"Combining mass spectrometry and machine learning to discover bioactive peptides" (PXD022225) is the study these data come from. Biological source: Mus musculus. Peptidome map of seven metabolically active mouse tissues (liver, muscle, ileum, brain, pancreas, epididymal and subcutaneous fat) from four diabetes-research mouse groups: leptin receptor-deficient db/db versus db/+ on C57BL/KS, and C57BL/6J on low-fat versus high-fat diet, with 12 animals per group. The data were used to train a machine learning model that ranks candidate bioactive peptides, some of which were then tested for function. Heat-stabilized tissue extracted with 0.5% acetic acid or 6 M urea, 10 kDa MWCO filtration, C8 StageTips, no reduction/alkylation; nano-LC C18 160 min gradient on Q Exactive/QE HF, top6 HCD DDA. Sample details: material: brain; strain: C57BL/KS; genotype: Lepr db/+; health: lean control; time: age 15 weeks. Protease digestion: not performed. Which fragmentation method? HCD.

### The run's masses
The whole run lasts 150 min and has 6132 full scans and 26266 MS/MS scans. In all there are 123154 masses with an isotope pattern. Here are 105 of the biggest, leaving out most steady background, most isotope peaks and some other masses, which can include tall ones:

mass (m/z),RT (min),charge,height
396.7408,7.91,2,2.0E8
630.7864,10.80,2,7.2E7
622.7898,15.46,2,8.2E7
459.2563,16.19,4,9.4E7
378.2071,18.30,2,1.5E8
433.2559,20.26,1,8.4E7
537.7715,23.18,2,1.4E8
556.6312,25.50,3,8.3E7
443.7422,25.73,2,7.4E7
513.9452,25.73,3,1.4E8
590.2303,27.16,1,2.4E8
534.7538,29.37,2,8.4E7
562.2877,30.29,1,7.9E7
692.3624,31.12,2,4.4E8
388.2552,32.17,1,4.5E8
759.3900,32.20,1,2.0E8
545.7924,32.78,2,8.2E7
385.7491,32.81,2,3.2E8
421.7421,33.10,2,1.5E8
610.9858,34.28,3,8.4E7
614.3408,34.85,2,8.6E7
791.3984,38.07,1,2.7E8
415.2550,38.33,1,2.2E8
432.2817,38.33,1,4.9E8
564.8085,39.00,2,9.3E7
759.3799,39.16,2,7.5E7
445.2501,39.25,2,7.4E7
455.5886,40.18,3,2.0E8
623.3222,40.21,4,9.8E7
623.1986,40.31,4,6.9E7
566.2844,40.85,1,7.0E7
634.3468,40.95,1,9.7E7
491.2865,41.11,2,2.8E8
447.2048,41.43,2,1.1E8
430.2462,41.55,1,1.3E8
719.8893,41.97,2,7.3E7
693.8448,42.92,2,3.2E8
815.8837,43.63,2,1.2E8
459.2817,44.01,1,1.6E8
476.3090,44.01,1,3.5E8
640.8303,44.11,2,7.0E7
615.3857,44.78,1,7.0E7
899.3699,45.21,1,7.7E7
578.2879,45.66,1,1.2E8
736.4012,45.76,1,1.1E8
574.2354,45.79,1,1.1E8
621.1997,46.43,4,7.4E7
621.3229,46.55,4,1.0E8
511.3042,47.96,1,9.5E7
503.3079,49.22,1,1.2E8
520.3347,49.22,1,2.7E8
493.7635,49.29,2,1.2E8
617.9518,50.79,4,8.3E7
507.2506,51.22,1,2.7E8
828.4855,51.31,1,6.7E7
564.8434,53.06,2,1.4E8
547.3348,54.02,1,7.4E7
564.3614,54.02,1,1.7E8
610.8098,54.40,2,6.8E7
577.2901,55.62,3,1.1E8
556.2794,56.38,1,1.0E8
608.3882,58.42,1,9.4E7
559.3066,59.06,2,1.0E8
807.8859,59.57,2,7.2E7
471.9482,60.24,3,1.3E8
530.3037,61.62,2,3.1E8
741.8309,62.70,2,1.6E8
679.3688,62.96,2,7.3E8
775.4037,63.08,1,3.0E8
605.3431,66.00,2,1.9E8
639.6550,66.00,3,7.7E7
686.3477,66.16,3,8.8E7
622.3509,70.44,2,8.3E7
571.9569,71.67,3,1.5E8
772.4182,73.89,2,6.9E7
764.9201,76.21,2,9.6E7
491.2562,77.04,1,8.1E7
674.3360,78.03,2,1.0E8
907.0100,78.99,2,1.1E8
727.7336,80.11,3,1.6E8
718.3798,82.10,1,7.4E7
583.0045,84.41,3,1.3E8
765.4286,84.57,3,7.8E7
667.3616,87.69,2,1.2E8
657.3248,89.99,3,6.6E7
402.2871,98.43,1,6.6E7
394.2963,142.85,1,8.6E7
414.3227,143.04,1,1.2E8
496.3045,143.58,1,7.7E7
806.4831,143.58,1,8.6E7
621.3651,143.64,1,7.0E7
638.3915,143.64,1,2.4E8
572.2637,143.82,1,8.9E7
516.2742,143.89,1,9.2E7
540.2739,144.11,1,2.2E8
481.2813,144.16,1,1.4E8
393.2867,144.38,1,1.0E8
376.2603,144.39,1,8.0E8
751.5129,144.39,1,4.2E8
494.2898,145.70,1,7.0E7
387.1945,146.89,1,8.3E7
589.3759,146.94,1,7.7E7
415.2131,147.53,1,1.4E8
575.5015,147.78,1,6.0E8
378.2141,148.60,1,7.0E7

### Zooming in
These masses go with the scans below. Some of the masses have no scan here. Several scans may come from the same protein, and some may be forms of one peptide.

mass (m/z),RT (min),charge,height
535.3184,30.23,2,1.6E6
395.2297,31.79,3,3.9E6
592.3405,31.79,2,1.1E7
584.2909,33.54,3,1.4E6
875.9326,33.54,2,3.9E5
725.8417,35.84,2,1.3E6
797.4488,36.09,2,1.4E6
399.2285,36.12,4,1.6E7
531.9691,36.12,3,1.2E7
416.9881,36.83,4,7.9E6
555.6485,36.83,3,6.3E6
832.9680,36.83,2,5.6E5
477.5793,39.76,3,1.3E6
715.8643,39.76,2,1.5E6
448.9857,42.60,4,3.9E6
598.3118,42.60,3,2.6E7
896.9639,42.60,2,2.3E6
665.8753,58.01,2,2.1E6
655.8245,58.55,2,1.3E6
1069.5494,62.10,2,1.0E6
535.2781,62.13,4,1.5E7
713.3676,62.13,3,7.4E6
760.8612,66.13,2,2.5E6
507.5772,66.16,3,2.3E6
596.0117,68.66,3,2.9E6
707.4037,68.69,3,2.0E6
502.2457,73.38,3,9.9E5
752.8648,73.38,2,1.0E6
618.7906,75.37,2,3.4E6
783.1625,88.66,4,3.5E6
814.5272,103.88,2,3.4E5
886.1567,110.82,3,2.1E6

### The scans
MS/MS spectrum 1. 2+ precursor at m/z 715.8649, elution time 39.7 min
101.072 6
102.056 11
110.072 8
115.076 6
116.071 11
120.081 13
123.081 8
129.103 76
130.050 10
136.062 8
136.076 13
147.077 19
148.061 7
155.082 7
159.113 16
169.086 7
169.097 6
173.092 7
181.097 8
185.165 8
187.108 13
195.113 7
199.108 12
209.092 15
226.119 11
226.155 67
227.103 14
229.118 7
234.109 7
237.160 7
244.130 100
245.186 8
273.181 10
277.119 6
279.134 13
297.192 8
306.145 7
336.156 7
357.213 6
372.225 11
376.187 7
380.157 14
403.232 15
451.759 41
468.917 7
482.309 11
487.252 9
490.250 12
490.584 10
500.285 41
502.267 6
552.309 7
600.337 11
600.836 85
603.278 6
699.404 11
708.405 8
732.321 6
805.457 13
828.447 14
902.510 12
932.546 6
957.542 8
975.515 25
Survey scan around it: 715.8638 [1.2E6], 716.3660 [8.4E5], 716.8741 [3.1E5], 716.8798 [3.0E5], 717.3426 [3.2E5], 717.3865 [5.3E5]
Best match: DDPKFEVIDKPQ (confident, 99%)
Fragment ions:
immonium Q	101.072
immonium E	102.056
immonium F	120.081
y1-17	130.050
y1	147.077
y2-18	226.119
y2-17	227.103
y2	244.130
int. IDK	357.213
y3	372.225
int. FEV	376.187
y4	487.252
int. PKFE	502.267
y9^2	552.309
y5	600.337
y10^2	600.836
b5	603.278
y6	699.404
b6	732.321
y7	828.447
y8	975.515

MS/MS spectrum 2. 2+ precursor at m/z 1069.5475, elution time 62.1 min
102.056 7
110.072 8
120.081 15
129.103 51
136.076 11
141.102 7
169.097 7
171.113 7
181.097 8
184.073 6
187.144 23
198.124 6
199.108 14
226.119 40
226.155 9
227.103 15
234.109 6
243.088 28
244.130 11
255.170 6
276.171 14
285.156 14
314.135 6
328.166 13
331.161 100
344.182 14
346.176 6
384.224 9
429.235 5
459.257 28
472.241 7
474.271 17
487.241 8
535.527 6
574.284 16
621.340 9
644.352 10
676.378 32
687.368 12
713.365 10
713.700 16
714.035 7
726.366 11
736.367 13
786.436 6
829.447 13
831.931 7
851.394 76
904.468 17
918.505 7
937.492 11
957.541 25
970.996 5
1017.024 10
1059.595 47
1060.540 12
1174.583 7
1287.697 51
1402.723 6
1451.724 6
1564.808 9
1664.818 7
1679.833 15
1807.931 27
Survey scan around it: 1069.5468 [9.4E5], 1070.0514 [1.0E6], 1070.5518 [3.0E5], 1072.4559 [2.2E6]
Best match: PTFKFDDPKFEVIDKPQS (confident, 99%)
Fragment ions:
immonium E	102.056
immonium F	120.081
a2	171.113
b2-18	181.097
int. PQ-28	198.124
b2	199.108
int. PQ	226.119
int. PK	226.155
y2	234.109
int. DK	244.130
int. FK	276.171
y3-17	314.135
b3-18	328.166
y3	331.161
b3	346.176
y4	459.257
b4	474.271
y5	574.284
b5	621.340
y11^2	644.352
y6	687.368
b12^2	726.366
b6	736.367
y7	786.436
b7	851.394
b15^2	904.468
b17^2	1017.024
prec-18^2	1060.540
y11	1287.697
y12	1402.723
b12	1451.724
b13	1564.808
y14	1664.818
b14	1679.833
b15	1807.931

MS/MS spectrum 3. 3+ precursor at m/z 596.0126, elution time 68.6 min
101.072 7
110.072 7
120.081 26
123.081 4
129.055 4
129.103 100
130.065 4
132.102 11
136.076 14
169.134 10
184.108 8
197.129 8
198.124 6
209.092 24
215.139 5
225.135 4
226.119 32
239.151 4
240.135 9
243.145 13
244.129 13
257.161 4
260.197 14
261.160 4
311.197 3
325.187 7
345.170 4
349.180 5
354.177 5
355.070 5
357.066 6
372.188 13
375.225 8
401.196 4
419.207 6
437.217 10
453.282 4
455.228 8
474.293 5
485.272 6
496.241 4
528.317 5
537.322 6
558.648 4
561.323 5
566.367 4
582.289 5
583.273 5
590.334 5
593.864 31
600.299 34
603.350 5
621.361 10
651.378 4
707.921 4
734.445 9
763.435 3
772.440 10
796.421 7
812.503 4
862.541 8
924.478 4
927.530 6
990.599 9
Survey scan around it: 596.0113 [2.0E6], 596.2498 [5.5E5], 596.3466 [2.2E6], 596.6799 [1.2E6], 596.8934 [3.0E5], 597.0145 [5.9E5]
Best match: NKELDPVQKLFVDKI (confident, 99%)
Fragment ions:
immonium Q	101.072
immonium F	120.081
y1	132.102
int. PV-28	169.134
int. PV	197.129
b2-18	225.135
b2-17	226.119
b2	243.145
int. DK	244.129
int. QK	257.161
y2	260.197
int. LF	261.160
int. PVQ	325.187
b6^2	349.180
b3-18	354.177
b3	372.188
y3	375.225
int. PVQK	453.282
y4	474.293
b4	485.272
int. PVQKL	566.367
b5-18	582.289
b5-17	583.273
prec-17^3	590.334
y10^2	593.864
b5	600.299
y5-18	603.350
y5	621.361
y11^2	651.378
y12^2	707.921
y6	734.445
y13-18^2	763.435
y13^2	772.440
b7	796.421
y7	862.541
b8	924.478
y8	990.599

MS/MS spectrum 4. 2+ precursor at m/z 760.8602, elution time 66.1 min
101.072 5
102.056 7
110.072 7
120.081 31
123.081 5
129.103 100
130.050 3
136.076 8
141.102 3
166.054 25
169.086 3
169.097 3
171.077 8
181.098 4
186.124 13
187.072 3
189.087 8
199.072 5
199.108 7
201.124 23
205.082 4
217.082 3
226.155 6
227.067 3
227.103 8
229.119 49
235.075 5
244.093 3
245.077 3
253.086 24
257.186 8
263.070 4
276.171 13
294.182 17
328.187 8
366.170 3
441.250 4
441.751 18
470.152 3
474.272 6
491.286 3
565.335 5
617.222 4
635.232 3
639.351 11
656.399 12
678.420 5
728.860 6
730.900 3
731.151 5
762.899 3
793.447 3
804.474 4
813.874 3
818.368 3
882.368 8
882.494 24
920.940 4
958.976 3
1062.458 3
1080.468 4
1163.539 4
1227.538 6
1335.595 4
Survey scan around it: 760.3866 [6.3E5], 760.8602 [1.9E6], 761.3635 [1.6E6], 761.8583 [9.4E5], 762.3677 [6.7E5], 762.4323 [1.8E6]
Best match: GKGEM(ox)DTFPTFKF (probable, 90%)
Fragment ions:
immonium E	102.056
immonium F	120.081
b2-17	169.097
b2	186.124
y2-18	276.171
y2	294.182
y3	441.250
b6-17	617.222
y5	639.351
prec-64^2	728.860
b8-64	818.368
b8	882.368
b10-18	1062.458
b10	1080.468
b11-64	1163.539
b11	1227.538
y11	1335.595

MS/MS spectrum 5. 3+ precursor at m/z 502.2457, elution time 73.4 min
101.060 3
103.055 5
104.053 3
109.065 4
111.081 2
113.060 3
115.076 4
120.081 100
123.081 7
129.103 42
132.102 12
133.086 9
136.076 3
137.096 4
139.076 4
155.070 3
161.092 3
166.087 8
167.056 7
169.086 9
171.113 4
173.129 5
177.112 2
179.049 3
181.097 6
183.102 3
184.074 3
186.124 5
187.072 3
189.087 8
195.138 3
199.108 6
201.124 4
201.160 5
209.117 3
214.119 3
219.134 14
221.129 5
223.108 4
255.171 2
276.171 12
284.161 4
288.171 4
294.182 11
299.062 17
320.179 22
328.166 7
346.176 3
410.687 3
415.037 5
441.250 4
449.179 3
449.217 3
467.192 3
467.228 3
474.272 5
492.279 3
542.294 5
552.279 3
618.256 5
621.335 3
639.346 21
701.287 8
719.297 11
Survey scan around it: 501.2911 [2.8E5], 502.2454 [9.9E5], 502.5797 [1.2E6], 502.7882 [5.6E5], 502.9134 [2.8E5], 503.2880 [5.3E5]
Against scan 4, the neutral mass is about 15.99 Da lighter. Recurring here: that scan's b2, y2, y3 and y5.
Best match: GKGEMDTFPTFKF (confident, 99%)
Fragment ions:
immonium M	104.053
immonium F	120.081
y1	166.087
int. PT-28	171.113
int. PT-18	181.097
b2	186.124
int. GE	187.072
int. PT	199.108
y3^2	221.129
y2-18	276.171
y2	294.182
y5^2	320.179
int. TFP-18	328.166
int. TFP	346.176
y3	441.250
int. PTFK	474.272
y4	542.294
b6	618.256
y5-18	621.335
y5	639.346
b7-18	701.287
b7	719.297

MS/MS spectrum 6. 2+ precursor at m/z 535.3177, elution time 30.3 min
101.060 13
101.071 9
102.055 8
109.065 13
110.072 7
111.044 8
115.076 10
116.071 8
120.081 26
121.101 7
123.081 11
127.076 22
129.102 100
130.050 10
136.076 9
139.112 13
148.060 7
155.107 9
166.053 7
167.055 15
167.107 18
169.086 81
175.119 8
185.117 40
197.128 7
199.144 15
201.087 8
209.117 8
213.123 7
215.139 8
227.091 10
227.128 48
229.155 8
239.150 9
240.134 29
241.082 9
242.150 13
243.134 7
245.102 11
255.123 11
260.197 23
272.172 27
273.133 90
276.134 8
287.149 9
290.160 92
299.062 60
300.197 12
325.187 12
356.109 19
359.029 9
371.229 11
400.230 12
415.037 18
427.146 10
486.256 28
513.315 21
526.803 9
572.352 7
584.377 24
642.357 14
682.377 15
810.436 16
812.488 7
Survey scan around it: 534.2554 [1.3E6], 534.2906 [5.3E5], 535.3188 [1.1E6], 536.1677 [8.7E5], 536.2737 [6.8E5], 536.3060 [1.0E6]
Best match: KELDPVQKL (probable, 90%)
Fragment ions:
immonium Q	101.071
immonium E	102.055
b2-18	240.134
y2	260.197
b3	371.229
b4	486.256
prec-17^2	526.803
y5	584.377
b6	682.377
b7	810.436
y7	812.488

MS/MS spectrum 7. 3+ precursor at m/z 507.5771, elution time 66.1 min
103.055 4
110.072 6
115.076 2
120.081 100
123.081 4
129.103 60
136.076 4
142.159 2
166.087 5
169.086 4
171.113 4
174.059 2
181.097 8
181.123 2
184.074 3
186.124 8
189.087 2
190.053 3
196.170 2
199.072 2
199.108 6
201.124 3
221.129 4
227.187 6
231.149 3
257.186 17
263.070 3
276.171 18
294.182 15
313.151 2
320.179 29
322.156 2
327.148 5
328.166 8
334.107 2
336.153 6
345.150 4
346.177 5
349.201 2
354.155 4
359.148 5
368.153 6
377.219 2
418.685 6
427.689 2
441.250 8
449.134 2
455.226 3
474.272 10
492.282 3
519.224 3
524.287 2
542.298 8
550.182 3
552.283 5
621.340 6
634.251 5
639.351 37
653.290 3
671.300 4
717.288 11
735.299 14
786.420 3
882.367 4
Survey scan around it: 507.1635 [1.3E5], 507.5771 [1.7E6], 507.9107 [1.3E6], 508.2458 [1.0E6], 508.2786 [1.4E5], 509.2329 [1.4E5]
Same neutral mass as scan 4, in a different charge state and at about the same time. Shared peaks include scan 4's b2, b8, y2, y3 and y5.
Best match: GKGEM(ox)DTFPTFKF (confident, 99%)
Fragment ions:
immonium F	120.081
y1	166.087
int. PT-28	171.113
int. PT-18	181.097
b2	186.124
int. PT	199.108
y3^2	221.129
int. M(ox)D	263.070
y2-18	276.171
y2	294.182
y5^2	320.179
int. TFP-18	328.166
int. GEM(ox)	334.107
int. TFP	346.177
b7-18^2	359.148
b7^2	368.153
int. TFK	377.219
y3	441.250
int. GEM(ox)D	449.134
b5-64	455.226
int. PTFK	474.272
b5	519.224
y4-18	524.287
y4	542.298
y5-18	621.340
b6	634.251
y5	639.351
b7-64	671.300
b7-18	717.288
b7	735.299
y6	786.420
b8	882.367

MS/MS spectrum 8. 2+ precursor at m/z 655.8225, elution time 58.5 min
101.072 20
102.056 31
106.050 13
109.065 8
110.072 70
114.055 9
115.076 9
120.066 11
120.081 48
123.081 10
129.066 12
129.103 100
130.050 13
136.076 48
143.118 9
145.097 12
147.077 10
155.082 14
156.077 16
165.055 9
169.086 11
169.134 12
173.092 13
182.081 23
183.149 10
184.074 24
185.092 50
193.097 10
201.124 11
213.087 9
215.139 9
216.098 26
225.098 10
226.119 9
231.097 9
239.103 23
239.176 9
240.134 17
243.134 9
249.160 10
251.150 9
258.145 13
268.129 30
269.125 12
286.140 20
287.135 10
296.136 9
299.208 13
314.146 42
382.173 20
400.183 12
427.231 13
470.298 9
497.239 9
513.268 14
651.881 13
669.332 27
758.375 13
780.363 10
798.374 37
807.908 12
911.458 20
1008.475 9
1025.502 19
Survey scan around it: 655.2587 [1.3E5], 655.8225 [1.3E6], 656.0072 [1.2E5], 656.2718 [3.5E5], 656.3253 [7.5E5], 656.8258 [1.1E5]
Best match: (ac)-AATNLENQLHSA (confident, 99%)
Fragment ions:
immonium Q	101.072
immonium E	102.056
immonium H	110.072
b1	114.055
b2	185.092
a3	258.145
b3-18	268.129
int. ATN-18	269.125
b3	286.140
int. ATN	287.135
y3-18	296.136
y3	314.146
b4-18	382.173
b4	400.183
y4	427.231
b5	513.268
y6	669.332
y7-18	780.363
y7	798.374
y8	911.458
y9-17	1008.475
y9	1025.502

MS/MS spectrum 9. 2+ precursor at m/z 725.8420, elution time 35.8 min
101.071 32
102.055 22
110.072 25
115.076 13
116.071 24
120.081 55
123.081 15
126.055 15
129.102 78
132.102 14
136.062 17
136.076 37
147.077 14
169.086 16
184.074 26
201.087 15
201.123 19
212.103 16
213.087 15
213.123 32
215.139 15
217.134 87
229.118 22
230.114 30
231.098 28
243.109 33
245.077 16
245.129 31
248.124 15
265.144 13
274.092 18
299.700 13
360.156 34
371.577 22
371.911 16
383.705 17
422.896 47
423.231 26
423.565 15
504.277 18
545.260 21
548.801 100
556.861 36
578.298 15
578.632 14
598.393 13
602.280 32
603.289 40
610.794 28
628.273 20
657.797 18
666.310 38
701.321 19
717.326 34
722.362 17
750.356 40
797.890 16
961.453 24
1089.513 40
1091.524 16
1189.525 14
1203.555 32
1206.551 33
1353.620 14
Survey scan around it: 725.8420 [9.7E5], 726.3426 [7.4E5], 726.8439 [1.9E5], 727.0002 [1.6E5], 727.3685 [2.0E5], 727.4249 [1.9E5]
Best match: PFDSRFPNQNQT (confident, 99%)
Fragment ions:
immonium Q	101.071
y1-18	102.055
immonium F	120.081
int. PN	212.103
a2	217.134
y2-18	230.114
y2-17	231.098
int. NQ	243.109
b2	245.129
y2	248.124
b3	360.156
b9^2	545.260
b10^2	602.280
b5	603.289
b11-17^2	657.797
b11^2	666.310
y6	701.321
prec-17^2	717.326
a6	722.362
b6	750.356
b8	961.453
b9	1089.513
y9	1091.524
y10-17	1189.525
b10	1203.555
y10	1206.551
y11	1353.620

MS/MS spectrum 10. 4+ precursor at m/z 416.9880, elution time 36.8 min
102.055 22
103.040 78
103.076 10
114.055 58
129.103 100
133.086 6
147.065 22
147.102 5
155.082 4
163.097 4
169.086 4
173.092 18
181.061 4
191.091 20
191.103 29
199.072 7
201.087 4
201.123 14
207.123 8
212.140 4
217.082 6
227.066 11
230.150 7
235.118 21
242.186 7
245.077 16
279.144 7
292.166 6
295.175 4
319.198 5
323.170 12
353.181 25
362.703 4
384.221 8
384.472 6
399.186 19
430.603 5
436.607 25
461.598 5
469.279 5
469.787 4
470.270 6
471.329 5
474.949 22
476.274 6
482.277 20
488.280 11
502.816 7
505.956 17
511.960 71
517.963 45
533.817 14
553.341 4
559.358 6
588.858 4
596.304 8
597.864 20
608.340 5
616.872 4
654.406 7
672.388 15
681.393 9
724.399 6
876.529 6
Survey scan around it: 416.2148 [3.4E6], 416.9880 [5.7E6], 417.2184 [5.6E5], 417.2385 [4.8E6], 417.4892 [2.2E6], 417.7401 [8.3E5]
Best match: (ac)-AEDIKTKIKNYKTA (confident, 99%)
Fragment ions:
immonium E	102.055
b1	114.055
y2-18	173.092
y2	191.103
y3	319.198
y6^2	362.703
y11^3	436.607
int. IKTK	471.329
y12^3	474.949
y13^3	517.963
y9^2	533.817
y10-18^2	588.858
y5	596.304
y10^2	597.864
y11^2	654.406
y6	724.399

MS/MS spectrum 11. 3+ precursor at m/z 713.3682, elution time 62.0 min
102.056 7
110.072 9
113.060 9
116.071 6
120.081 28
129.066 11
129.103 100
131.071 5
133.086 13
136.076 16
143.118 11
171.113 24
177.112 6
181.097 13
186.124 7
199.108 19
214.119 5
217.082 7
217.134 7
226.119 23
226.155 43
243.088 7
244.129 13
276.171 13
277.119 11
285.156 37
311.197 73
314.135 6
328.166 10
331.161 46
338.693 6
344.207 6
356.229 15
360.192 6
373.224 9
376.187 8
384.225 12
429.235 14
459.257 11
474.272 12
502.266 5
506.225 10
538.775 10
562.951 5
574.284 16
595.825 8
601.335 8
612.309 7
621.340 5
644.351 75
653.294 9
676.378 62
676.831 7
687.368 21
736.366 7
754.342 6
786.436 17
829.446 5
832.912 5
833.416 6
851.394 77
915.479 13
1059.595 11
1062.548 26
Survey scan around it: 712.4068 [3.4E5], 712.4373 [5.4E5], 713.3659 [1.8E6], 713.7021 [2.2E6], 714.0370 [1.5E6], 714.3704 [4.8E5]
The same neutral mass as scan 2, in a different charge state and at about the same time. Recurring here: scan 2's b6, b7, y3, y4, y5, y6, y7 and y11^2.
Best match: PTFKFDDPKFEVIDKPQS (confident, 99%)
Fragment ions:
immonium E	102.056
immonium F	120.081
a2	171.113
b2-18	181.097
b2	199.108
y2-17	217.082
int. PQ	226.119
int. PK	226.155
int. DK	244.129
int. FK	276.171
int. FE	277.119
y3-17	314.135
b3-18	328.166
y3	331.161
int. PKF	373.224
int. FEV	376.187
y4	459.257
b4	474.272
int. PKFE	502.266
int. KFDD	506.225
b9^2	538.775
y5	574.284
y10^2	595.825
int. PKFEV	601.335
b10^2	612.309
b5	621.340
y11^2	644.351
b11^2	676.831
y6	687.368
b6	736.366
y7	786.436
y14^2	832.912
y14^2 isotope	833.416
b7	851.394
y8	915.479
y9	1062.548

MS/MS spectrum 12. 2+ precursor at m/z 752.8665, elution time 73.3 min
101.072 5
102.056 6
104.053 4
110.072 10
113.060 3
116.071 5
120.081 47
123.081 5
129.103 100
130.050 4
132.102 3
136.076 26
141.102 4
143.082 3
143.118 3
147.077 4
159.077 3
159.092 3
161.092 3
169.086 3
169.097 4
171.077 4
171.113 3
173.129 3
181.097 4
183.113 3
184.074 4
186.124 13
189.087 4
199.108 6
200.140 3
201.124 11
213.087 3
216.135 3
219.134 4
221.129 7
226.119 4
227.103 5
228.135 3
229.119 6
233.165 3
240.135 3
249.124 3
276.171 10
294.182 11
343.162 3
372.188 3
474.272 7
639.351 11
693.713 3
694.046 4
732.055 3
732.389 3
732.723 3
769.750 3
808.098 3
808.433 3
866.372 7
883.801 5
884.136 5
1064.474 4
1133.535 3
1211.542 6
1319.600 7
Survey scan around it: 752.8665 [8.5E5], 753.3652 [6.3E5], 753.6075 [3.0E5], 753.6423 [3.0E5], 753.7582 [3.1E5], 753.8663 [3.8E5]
Same neutral mass as scan 5, at another charge and at about the same time. The peaks in common include scan 5's b2, y2 and y5.
Best match: GKGEMDTFPTFKF (probable, 90%)
Fragment ions:
immonium E	102.056
immonium M	104.053
immonium F	120.081
b2-17	169.097
b2	186.124
b3-17	226.119
y2-18	276.171
y2	294.182
b4	372.188
int. PTFK	474.272
y5	639.351
b8	866.372
b10	1064.474
y9	1133.535
b11	1211.542
y11	1319.600

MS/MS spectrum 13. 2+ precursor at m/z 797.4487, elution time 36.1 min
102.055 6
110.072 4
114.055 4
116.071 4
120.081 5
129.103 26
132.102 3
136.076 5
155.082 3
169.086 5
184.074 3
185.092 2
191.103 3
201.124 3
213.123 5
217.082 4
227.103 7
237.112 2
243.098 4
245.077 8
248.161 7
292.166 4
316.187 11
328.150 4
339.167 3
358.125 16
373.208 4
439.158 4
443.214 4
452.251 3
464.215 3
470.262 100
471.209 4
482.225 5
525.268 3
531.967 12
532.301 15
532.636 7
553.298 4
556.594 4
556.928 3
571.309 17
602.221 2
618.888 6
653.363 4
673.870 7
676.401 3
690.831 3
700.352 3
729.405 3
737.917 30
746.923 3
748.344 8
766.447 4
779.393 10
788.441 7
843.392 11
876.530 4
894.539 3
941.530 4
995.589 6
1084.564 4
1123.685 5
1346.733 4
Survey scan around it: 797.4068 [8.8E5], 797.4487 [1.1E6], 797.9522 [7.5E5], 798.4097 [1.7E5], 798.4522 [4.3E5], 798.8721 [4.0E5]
Relative to scan 10, the neutral mass is about 71.04 Da lighter. Recurring here: scan 10's b1. Moved by the same mass, divided by the ion's charge: scan 10's y3 to 248.161 (y2 here), y5 to 525.268 (y4 here), y6 to 653.363 (y5 here), y11^2 to 618.888 (y10^2 here).
Best match: (ac)-AEDIKTKIKNYKT (confident, 99%)
Fragment ions:
y1-18	102.055
b1	114.055
immonium Y	136.076
b2	243.098
y2	248.161
b3	358.125
a4	443.214
b4	471.209
y4	525.268
y10^2	618.888
y5	653.363
b11^2	673.870
y11^2	676.401
b6	700.352
b12-17^2	729.405
b12^2	737.917
y6	766.447
prec-18^2	788.441
y7-18	876.530
y7	894.539
b8	941.530
y8	995.589
y9	1123.685
b11	1346.733

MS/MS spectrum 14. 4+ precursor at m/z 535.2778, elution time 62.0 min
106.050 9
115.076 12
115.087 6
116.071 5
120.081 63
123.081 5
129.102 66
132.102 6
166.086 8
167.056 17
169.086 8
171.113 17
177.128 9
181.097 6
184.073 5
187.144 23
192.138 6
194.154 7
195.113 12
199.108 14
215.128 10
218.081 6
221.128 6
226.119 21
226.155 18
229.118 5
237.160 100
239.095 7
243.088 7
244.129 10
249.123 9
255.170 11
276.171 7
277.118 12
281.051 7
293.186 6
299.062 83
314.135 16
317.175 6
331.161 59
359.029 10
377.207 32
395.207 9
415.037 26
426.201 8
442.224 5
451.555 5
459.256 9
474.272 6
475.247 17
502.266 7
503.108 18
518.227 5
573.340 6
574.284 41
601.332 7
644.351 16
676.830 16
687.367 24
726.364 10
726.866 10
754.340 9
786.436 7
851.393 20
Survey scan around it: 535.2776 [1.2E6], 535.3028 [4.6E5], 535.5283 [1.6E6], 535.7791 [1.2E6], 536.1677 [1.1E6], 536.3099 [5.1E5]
Same neutral mass as scan 11, at another charge and at about the same time. Shared peaks include scan 11's b7, b11^2, y3, y4, y5, y6, y7 and y11^2.
Best match: PTFKFDDPKFEVIDKPQS (confident, 99%)
Fragment ions:
y1	106.050
immonium F	120.081
a2	171.113
b2-18	181.097
b2	199.108
y4-18^2	221.128
y3-17	314.135
y3	331.161
b7^2	426.201
b11^3	451.555
y4	459.256
b4	474.272
int. PKFE	502.266
y5	574.284
int. PKFEV	601.332
y11^2	644.351
b11^2	676.830
y6	687.367
b12^2	726.364
b12^2 isotope	726.866
y7	786.436
b7	851.393

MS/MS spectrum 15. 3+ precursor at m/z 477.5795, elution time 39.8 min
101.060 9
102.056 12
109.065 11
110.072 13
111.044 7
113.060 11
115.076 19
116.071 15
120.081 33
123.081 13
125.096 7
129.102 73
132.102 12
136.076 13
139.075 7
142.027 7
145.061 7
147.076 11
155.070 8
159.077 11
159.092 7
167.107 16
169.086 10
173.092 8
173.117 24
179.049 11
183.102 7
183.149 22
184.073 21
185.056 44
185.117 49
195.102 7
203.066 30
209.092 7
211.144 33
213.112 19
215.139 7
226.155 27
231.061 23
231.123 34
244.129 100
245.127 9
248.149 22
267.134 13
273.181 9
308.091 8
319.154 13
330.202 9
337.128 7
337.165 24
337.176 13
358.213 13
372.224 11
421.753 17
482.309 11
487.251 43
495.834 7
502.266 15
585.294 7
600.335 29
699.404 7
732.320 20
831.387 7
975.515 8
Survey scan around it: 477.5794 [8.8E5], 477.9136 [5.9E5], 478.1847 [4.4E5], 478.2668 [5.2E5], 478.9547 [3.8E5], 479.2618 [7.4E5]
The same neutral mass as scan 1, in a different charge state and at about the same time. Recurring here: scan 1's b6, y1, y2, y3, y4, y5, y6 and y8.
Best match: DDPKFEVIDKPQ (confident, 99%)
Fragment ions:
immonium E	102.056
immonium F	120.081
y1	147.076
a2	203.066
b2	231.061
y2	244.129
y3	372.224
y4	487.251
int. PKFE	502.266
b10-18^2	585.294
y5	600.335
y6	699.404
b6	732.320
b7	831.387
y8	975.515

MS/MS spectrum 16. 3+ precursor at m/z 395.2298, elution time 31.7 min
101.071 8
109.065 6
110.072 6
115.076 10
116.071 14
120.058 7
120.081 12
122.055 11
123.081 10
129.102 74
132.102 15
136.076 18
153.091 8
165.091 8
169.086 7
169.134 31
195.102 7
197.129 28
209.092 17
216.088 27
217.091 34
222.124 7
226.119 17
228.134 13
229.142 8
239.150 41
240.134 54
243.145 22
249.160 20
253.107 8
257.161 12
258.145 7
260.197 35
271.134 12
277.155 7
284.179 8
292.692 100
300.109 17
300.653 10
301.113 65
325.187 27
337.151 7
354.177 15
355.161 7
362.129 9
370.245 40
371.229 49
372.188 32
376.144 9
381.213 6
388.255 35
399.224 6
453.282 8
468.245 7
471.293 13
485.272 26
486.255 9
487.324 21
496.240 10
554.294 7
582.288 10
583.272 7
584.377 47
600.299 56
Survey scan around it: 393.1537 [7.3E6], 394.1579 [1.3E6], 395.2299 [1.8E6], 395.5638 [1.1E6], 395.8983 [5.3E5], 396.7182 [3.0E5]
Against scan 6, the neutral mass is about 114.05 Da heavier. Shared peaks include that scan's y2 and y5. Moved by the same mass: scan 6's b3 to 485.272 (b4 here), b4 to 600.299 (b5 here).
Best match: NKELDPVQKL (confident, 99%)
Fragment ions:
immonium Q	101.071
y1	132.102
int. PV-28	169.134
int. PV	197.129
b2-17	226.119
int. VQ	228.134
int. KE-18	240.134
b2	243.145
int. QK	257.161
int. KE	258.145
y2	260.197
y5-17^2	284.179
y5^2	292.692
b5^2	300.653
int. PVQ	325.187
b3-18	354.177
b3-17	355.161
y3-18	370.245
y3-17	371.229
b3	372.188
y3	388.255
int. PVQK	453.282
b4-17	468.245
b4	485.272
int. KELD	486.255
y4	487.324
b5-18	582.288
b5-17	583.272
y5	584.377
b5	600.299

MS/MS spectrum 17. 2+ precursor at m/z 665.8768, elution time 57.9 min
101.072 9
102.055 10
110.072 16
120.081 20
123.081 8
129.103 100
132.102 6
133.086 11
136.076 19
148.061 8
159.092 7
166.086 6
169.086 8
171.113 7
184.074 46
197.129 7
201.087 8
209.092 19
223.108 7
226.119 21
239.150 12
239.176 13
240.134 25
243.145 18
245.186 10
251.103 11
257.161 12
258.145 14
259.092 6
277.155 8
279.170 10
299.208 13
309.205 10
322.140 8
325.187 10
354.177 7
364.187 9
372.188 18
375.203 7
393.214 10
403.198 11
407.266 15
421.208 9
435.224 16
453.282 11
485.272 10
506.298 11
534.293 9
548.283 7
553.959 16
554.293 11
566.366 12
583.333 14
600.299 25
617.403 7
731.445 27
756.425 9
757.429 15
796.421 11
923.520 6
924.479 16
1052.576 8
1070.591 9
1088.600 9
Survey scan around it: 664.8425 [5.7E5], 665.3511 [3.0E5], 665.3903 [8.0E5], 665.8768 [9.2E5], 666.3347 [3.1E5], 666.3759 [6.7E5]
Compared with scan 16, this peptide measures about 147.07 Da heavier. Recurring here: that scan's b2, b3, b4 and b5. Moved by the same mass: scan 16's y1 to 279.170 (y2 here), y2 to 407.266 (y3 here), y5 to 731.445 (y6 here).
Best match: NKELDPVQKLF (confident, 99%)
Fragment ions:
immonium Q	101.072
immonium E	102.055
immonium F	120.081
y1	166.086
b2-17	226.119
b2	243.145
y2	279.170
int. PVQ	325.187
b3-18	354.177
b3	372.188
y3	407.266
int. PVQK	453.282
b4	485.272
int. PVQKL	566.366
b10^2	583.333
b5	600.299
y6	731.445
b7	796.421
b8	924.479
b9	1052.576
y9-18	1070.591
y9	1088.600

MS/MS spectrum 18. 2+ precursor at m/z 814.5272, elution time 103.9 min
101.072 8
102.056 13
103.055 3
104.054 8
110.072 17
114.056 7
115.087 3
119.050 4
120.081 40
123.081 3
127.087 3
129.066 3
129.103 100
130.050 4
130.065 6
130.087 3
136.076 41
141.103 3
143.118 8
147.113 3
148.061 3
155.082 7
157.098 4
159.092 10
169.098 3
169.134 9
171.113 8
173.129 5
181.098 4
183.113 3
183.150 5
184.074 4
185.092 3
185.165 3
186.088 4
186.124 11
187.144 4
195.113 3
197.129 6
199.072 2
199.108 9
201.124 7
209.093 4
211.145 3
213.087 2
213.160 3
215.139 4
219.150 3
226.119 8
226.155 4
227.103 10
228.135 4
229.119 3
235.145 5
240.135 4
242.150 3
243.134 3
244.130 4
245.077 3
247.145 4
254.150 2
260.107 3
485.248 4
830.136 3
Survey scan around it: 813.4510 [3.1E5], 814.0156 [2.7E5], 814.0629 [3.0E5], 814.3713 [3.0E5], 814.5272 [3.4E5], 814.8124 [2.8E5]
Best match: no confident match

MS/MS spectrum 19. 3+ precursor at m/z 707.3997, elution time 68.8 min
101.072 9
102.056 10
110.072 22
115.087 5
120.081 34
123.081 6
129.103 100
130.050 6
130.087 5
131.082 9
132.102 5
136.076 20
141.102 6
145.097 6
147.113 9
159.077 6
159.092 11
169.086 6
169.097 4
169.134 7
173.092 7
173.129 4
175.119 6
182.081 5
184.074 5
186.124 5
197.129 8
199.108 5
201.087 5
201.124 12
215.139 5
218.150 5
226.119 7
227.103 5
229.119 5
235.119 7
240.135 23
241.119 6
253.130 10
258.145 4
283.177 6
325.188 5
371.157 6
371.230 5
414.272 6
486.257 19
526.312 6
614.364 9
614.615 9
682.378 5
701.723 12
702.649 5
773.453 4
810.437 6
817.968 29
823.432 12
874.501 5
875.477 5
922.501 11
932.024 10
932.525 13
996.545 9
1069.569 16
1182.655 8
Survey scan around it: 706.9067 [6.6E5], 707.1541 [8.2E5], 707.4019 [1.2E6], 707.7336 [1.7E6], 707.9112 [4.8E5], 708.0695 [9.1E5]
Against scan 6, this peptide measures about 1050.56 Da heavier. Shared peaks include scan 6's b3, b4, b6 and b7.
Best match: KELDPVQKLFVDKIREY (confident, 99%)
Fragment ions:
immonium Q	101.072
immonium E	102.056
immonium F	120.081
immonium Y	136.076
y1	182.081
b4-17^2	235.119
b2-18	240.135
b2-17	241.119
b2	258.145
int. PVQ	325.188
b3	371.230
b4	486.257
b9^2	526.312
b6	682.378
prec-17^3	701.723
b7	810.437
y13^2	817.968
y6	823.432
y14^2	875.477
y7	922.501
y15^2	932.024
y15^2 isotope	932.525
y16^2	996.545
y8	1069.569
y9	1182.655

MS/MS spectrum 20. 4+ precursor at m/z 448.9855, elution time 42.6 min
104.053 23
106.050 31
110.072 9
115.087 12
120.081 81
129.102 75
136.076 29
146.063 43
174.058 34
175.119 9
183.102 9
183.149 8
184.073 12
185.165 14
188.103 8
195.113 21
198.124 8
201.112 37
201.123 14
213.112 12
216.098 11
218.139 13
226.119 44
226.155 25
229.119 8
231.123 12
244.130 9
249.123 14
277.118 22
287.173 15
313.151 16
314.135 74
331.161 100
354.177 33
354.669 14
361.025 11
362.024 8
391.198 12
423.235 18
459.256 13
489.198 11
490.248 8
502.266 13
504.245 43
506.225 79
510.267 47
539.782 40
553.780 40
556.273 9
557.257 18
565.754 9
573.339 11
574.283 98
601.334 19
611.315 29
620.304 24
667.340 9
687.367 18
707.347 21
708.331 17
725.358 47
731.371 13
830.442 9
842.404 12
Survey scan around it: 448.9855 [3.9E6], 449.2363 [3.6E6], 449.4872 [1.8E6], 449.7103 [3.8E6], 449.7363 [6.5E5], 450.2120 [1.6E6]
Relative to scan 2, this peptide measures about 345.17 Da lighter. The peaks in common include that scan's y3, y4, y5 and y6. Shifted by that mass, divided by the ion's charge: that scan's b6 to 391.198 (b3 here), b7 to 506.225 (b4 here), b12^2 to 553.780 (b9^2 here).
Best match: KFDDPKFEVIDKPQS (confident, 99%)
Fragment ions:
y1	106.050
immonium F	120.081
int. PQ-28	198.124
int. EV-28	201.123
y2-18	216.098
int. PQ	226.119
int. PK	226.155
int. EV	229.119
int. DK	244.130
int. FE-28	249.123
int. FE	277.118
y3-18	313.151
y3-17	314.135
y3	331.161
b3	391.198
y4	459.256
b4-17	489.198
int. PKFE	502.266
b8^2	504.245
b4	506.225
b9^2	553.780
y5-18	556.273
y5-17	557.257
y5	574.283
int. PKFEV	601.334
y6	687.367
b6	731.371

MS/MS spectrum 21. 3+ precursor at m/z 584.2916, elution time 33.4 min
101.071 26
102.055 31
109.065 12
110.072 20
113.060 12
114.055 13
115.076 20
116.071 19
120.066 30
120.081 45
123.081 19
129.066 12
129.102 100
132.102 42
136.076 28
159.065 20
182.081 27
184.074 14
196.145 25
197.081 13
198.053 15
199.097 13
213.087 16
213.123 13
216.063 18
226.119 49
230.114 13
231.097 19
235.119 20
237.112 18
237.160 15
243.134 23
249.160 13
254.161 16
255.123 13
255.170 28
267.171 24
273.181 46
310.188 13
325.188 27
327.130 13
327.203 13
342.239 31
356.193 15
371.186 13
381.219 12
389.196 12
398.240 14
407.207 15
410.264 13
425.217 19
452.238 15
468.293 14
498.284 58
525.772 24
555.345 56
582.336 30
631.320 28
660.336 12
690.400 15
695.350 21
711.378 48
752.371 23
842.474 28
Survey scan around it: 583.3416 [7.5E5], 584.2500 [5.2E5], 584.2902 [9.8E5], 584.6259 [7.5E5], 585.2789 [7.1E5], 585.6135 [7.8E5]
Against scan 9, this peptide measures about 300.18 Da heavier. Moved by the same mass, divided by the ion's charge: scan 9's b3 to 660.336 (b6 here), b9^2 to 695.350 (b12^2 here), b10^2 to 752.371 (b13^2 here).
Best match: KTAPFDSRFPNQNQT (confident, 99%)
Fragment ions:
immonium Q	101.071
y1-18	102.055
y1	120.066
immonium F	120.081
b2-17	213.123
y2-18	230.114
y2-17	231.097
b4	398.240
b8^2	452.238
b9^2	525.772
b11^2	631.320
b6	660.336
b12^2	695.350
b13^2	752.371

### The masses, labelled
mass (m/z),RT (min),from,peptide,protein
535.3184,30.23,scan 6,KELDPVQKL,Atp5pf
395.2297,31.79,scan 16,NKELDPVQKL,Atp5pf
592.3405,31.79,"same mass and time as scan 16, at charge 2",NKELDPVQKL,Atp5pf
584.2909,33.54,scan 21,KTAPFDSRFPNQNQT,Cox6b1
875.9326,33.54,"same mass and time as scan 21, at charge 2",KTAPFDSRFPNQNQT,Cox6b1
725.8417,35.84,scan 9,PFDSRFPNQNQT,Cox6b1
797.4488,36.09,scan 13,(ac)-AEDIKTKIKNYKT,Cox6b1
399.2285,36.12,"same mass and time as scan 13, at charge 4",(ac)-AEDIKTKIKNYKT,Cox6b1
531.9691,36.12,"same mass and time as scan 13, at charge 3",(ac)-AEDIKTKIKNYKT,Cox6b1
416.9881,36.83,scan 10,(ac)-AEDIKTKIKNYKTA,Cox6b1
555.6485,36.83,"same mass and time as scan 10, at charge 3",(ac)-AEDIKTKIKNYKTA,Cox6b1
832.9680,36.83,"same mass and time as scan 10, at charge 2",(ac)-AEDIKTKIKNYKTA,Cox6b1
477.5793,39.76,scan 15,DDPKFEVIDKPQ,Atp5pf
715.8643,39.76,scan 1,DDPKFEVIDKPQ,Atp5pf
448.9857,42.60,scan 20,KFDDPKFEVIDKPQS,Atp5pf
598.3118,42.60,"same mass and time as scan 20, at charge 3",KFDDPKFEVIDKPQS,Atp5pf
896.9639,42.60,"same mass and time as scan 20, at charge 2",KFDDPKFEVIDKPQS,Atp5pf
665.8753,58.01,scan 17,NKELDPVQKLF,Atp5pf
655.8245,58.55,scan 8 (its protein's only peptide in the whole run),(ac)-AATNLENQLHSA,Ccdc92 (rests on one peptide)
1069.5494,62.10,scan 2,PTFKFDDPKFEVIDKPQS,Atp5pf
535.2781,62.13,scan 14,PTFKFDDPKFEVIDKPQS,Atp5pf
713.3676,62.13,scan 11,PTFKFDDPKFEVIDKPQS,Atp5pf
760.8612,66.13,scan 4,GKGEM(ox)DTFPTFKF,Atp5pf
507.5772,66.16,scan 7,GKGEM(ox)DTFPTFKF,Atp5pf
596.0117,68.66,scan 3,NKELDPVQKLFVDKI,Atp5pf
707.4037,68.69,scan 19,KELDPVQKLFVDKIREY,Atp5pf
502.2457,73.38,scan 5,GKGEMDTFPTFKF,Atp5pf
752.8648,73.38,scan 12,GKGEMDTFPTFKF,Atp5pf
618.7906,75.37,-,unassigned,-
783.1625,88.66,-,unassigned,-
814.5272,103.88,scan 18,unassigned,-
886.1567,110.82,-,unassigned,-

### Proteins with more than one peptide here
- Scans 1, 2, 3, 4, 5, 6, 7, 11, 12, 14, 15, 16, 17, 19 and 20: 9 peptides of ATP synthase peripheral stalk subunit F6, mitochondrial (Atp5pf, P97450). These scans cover residues 33-50 and 83-108 of its 108 residues.
- Scans 9, 10, 13 and 21: 4 peptides of Cytochrome c oxidase subunit 6B1 (Cox6b1, P56391). These scans cover residues 2-27 of its 86 residues.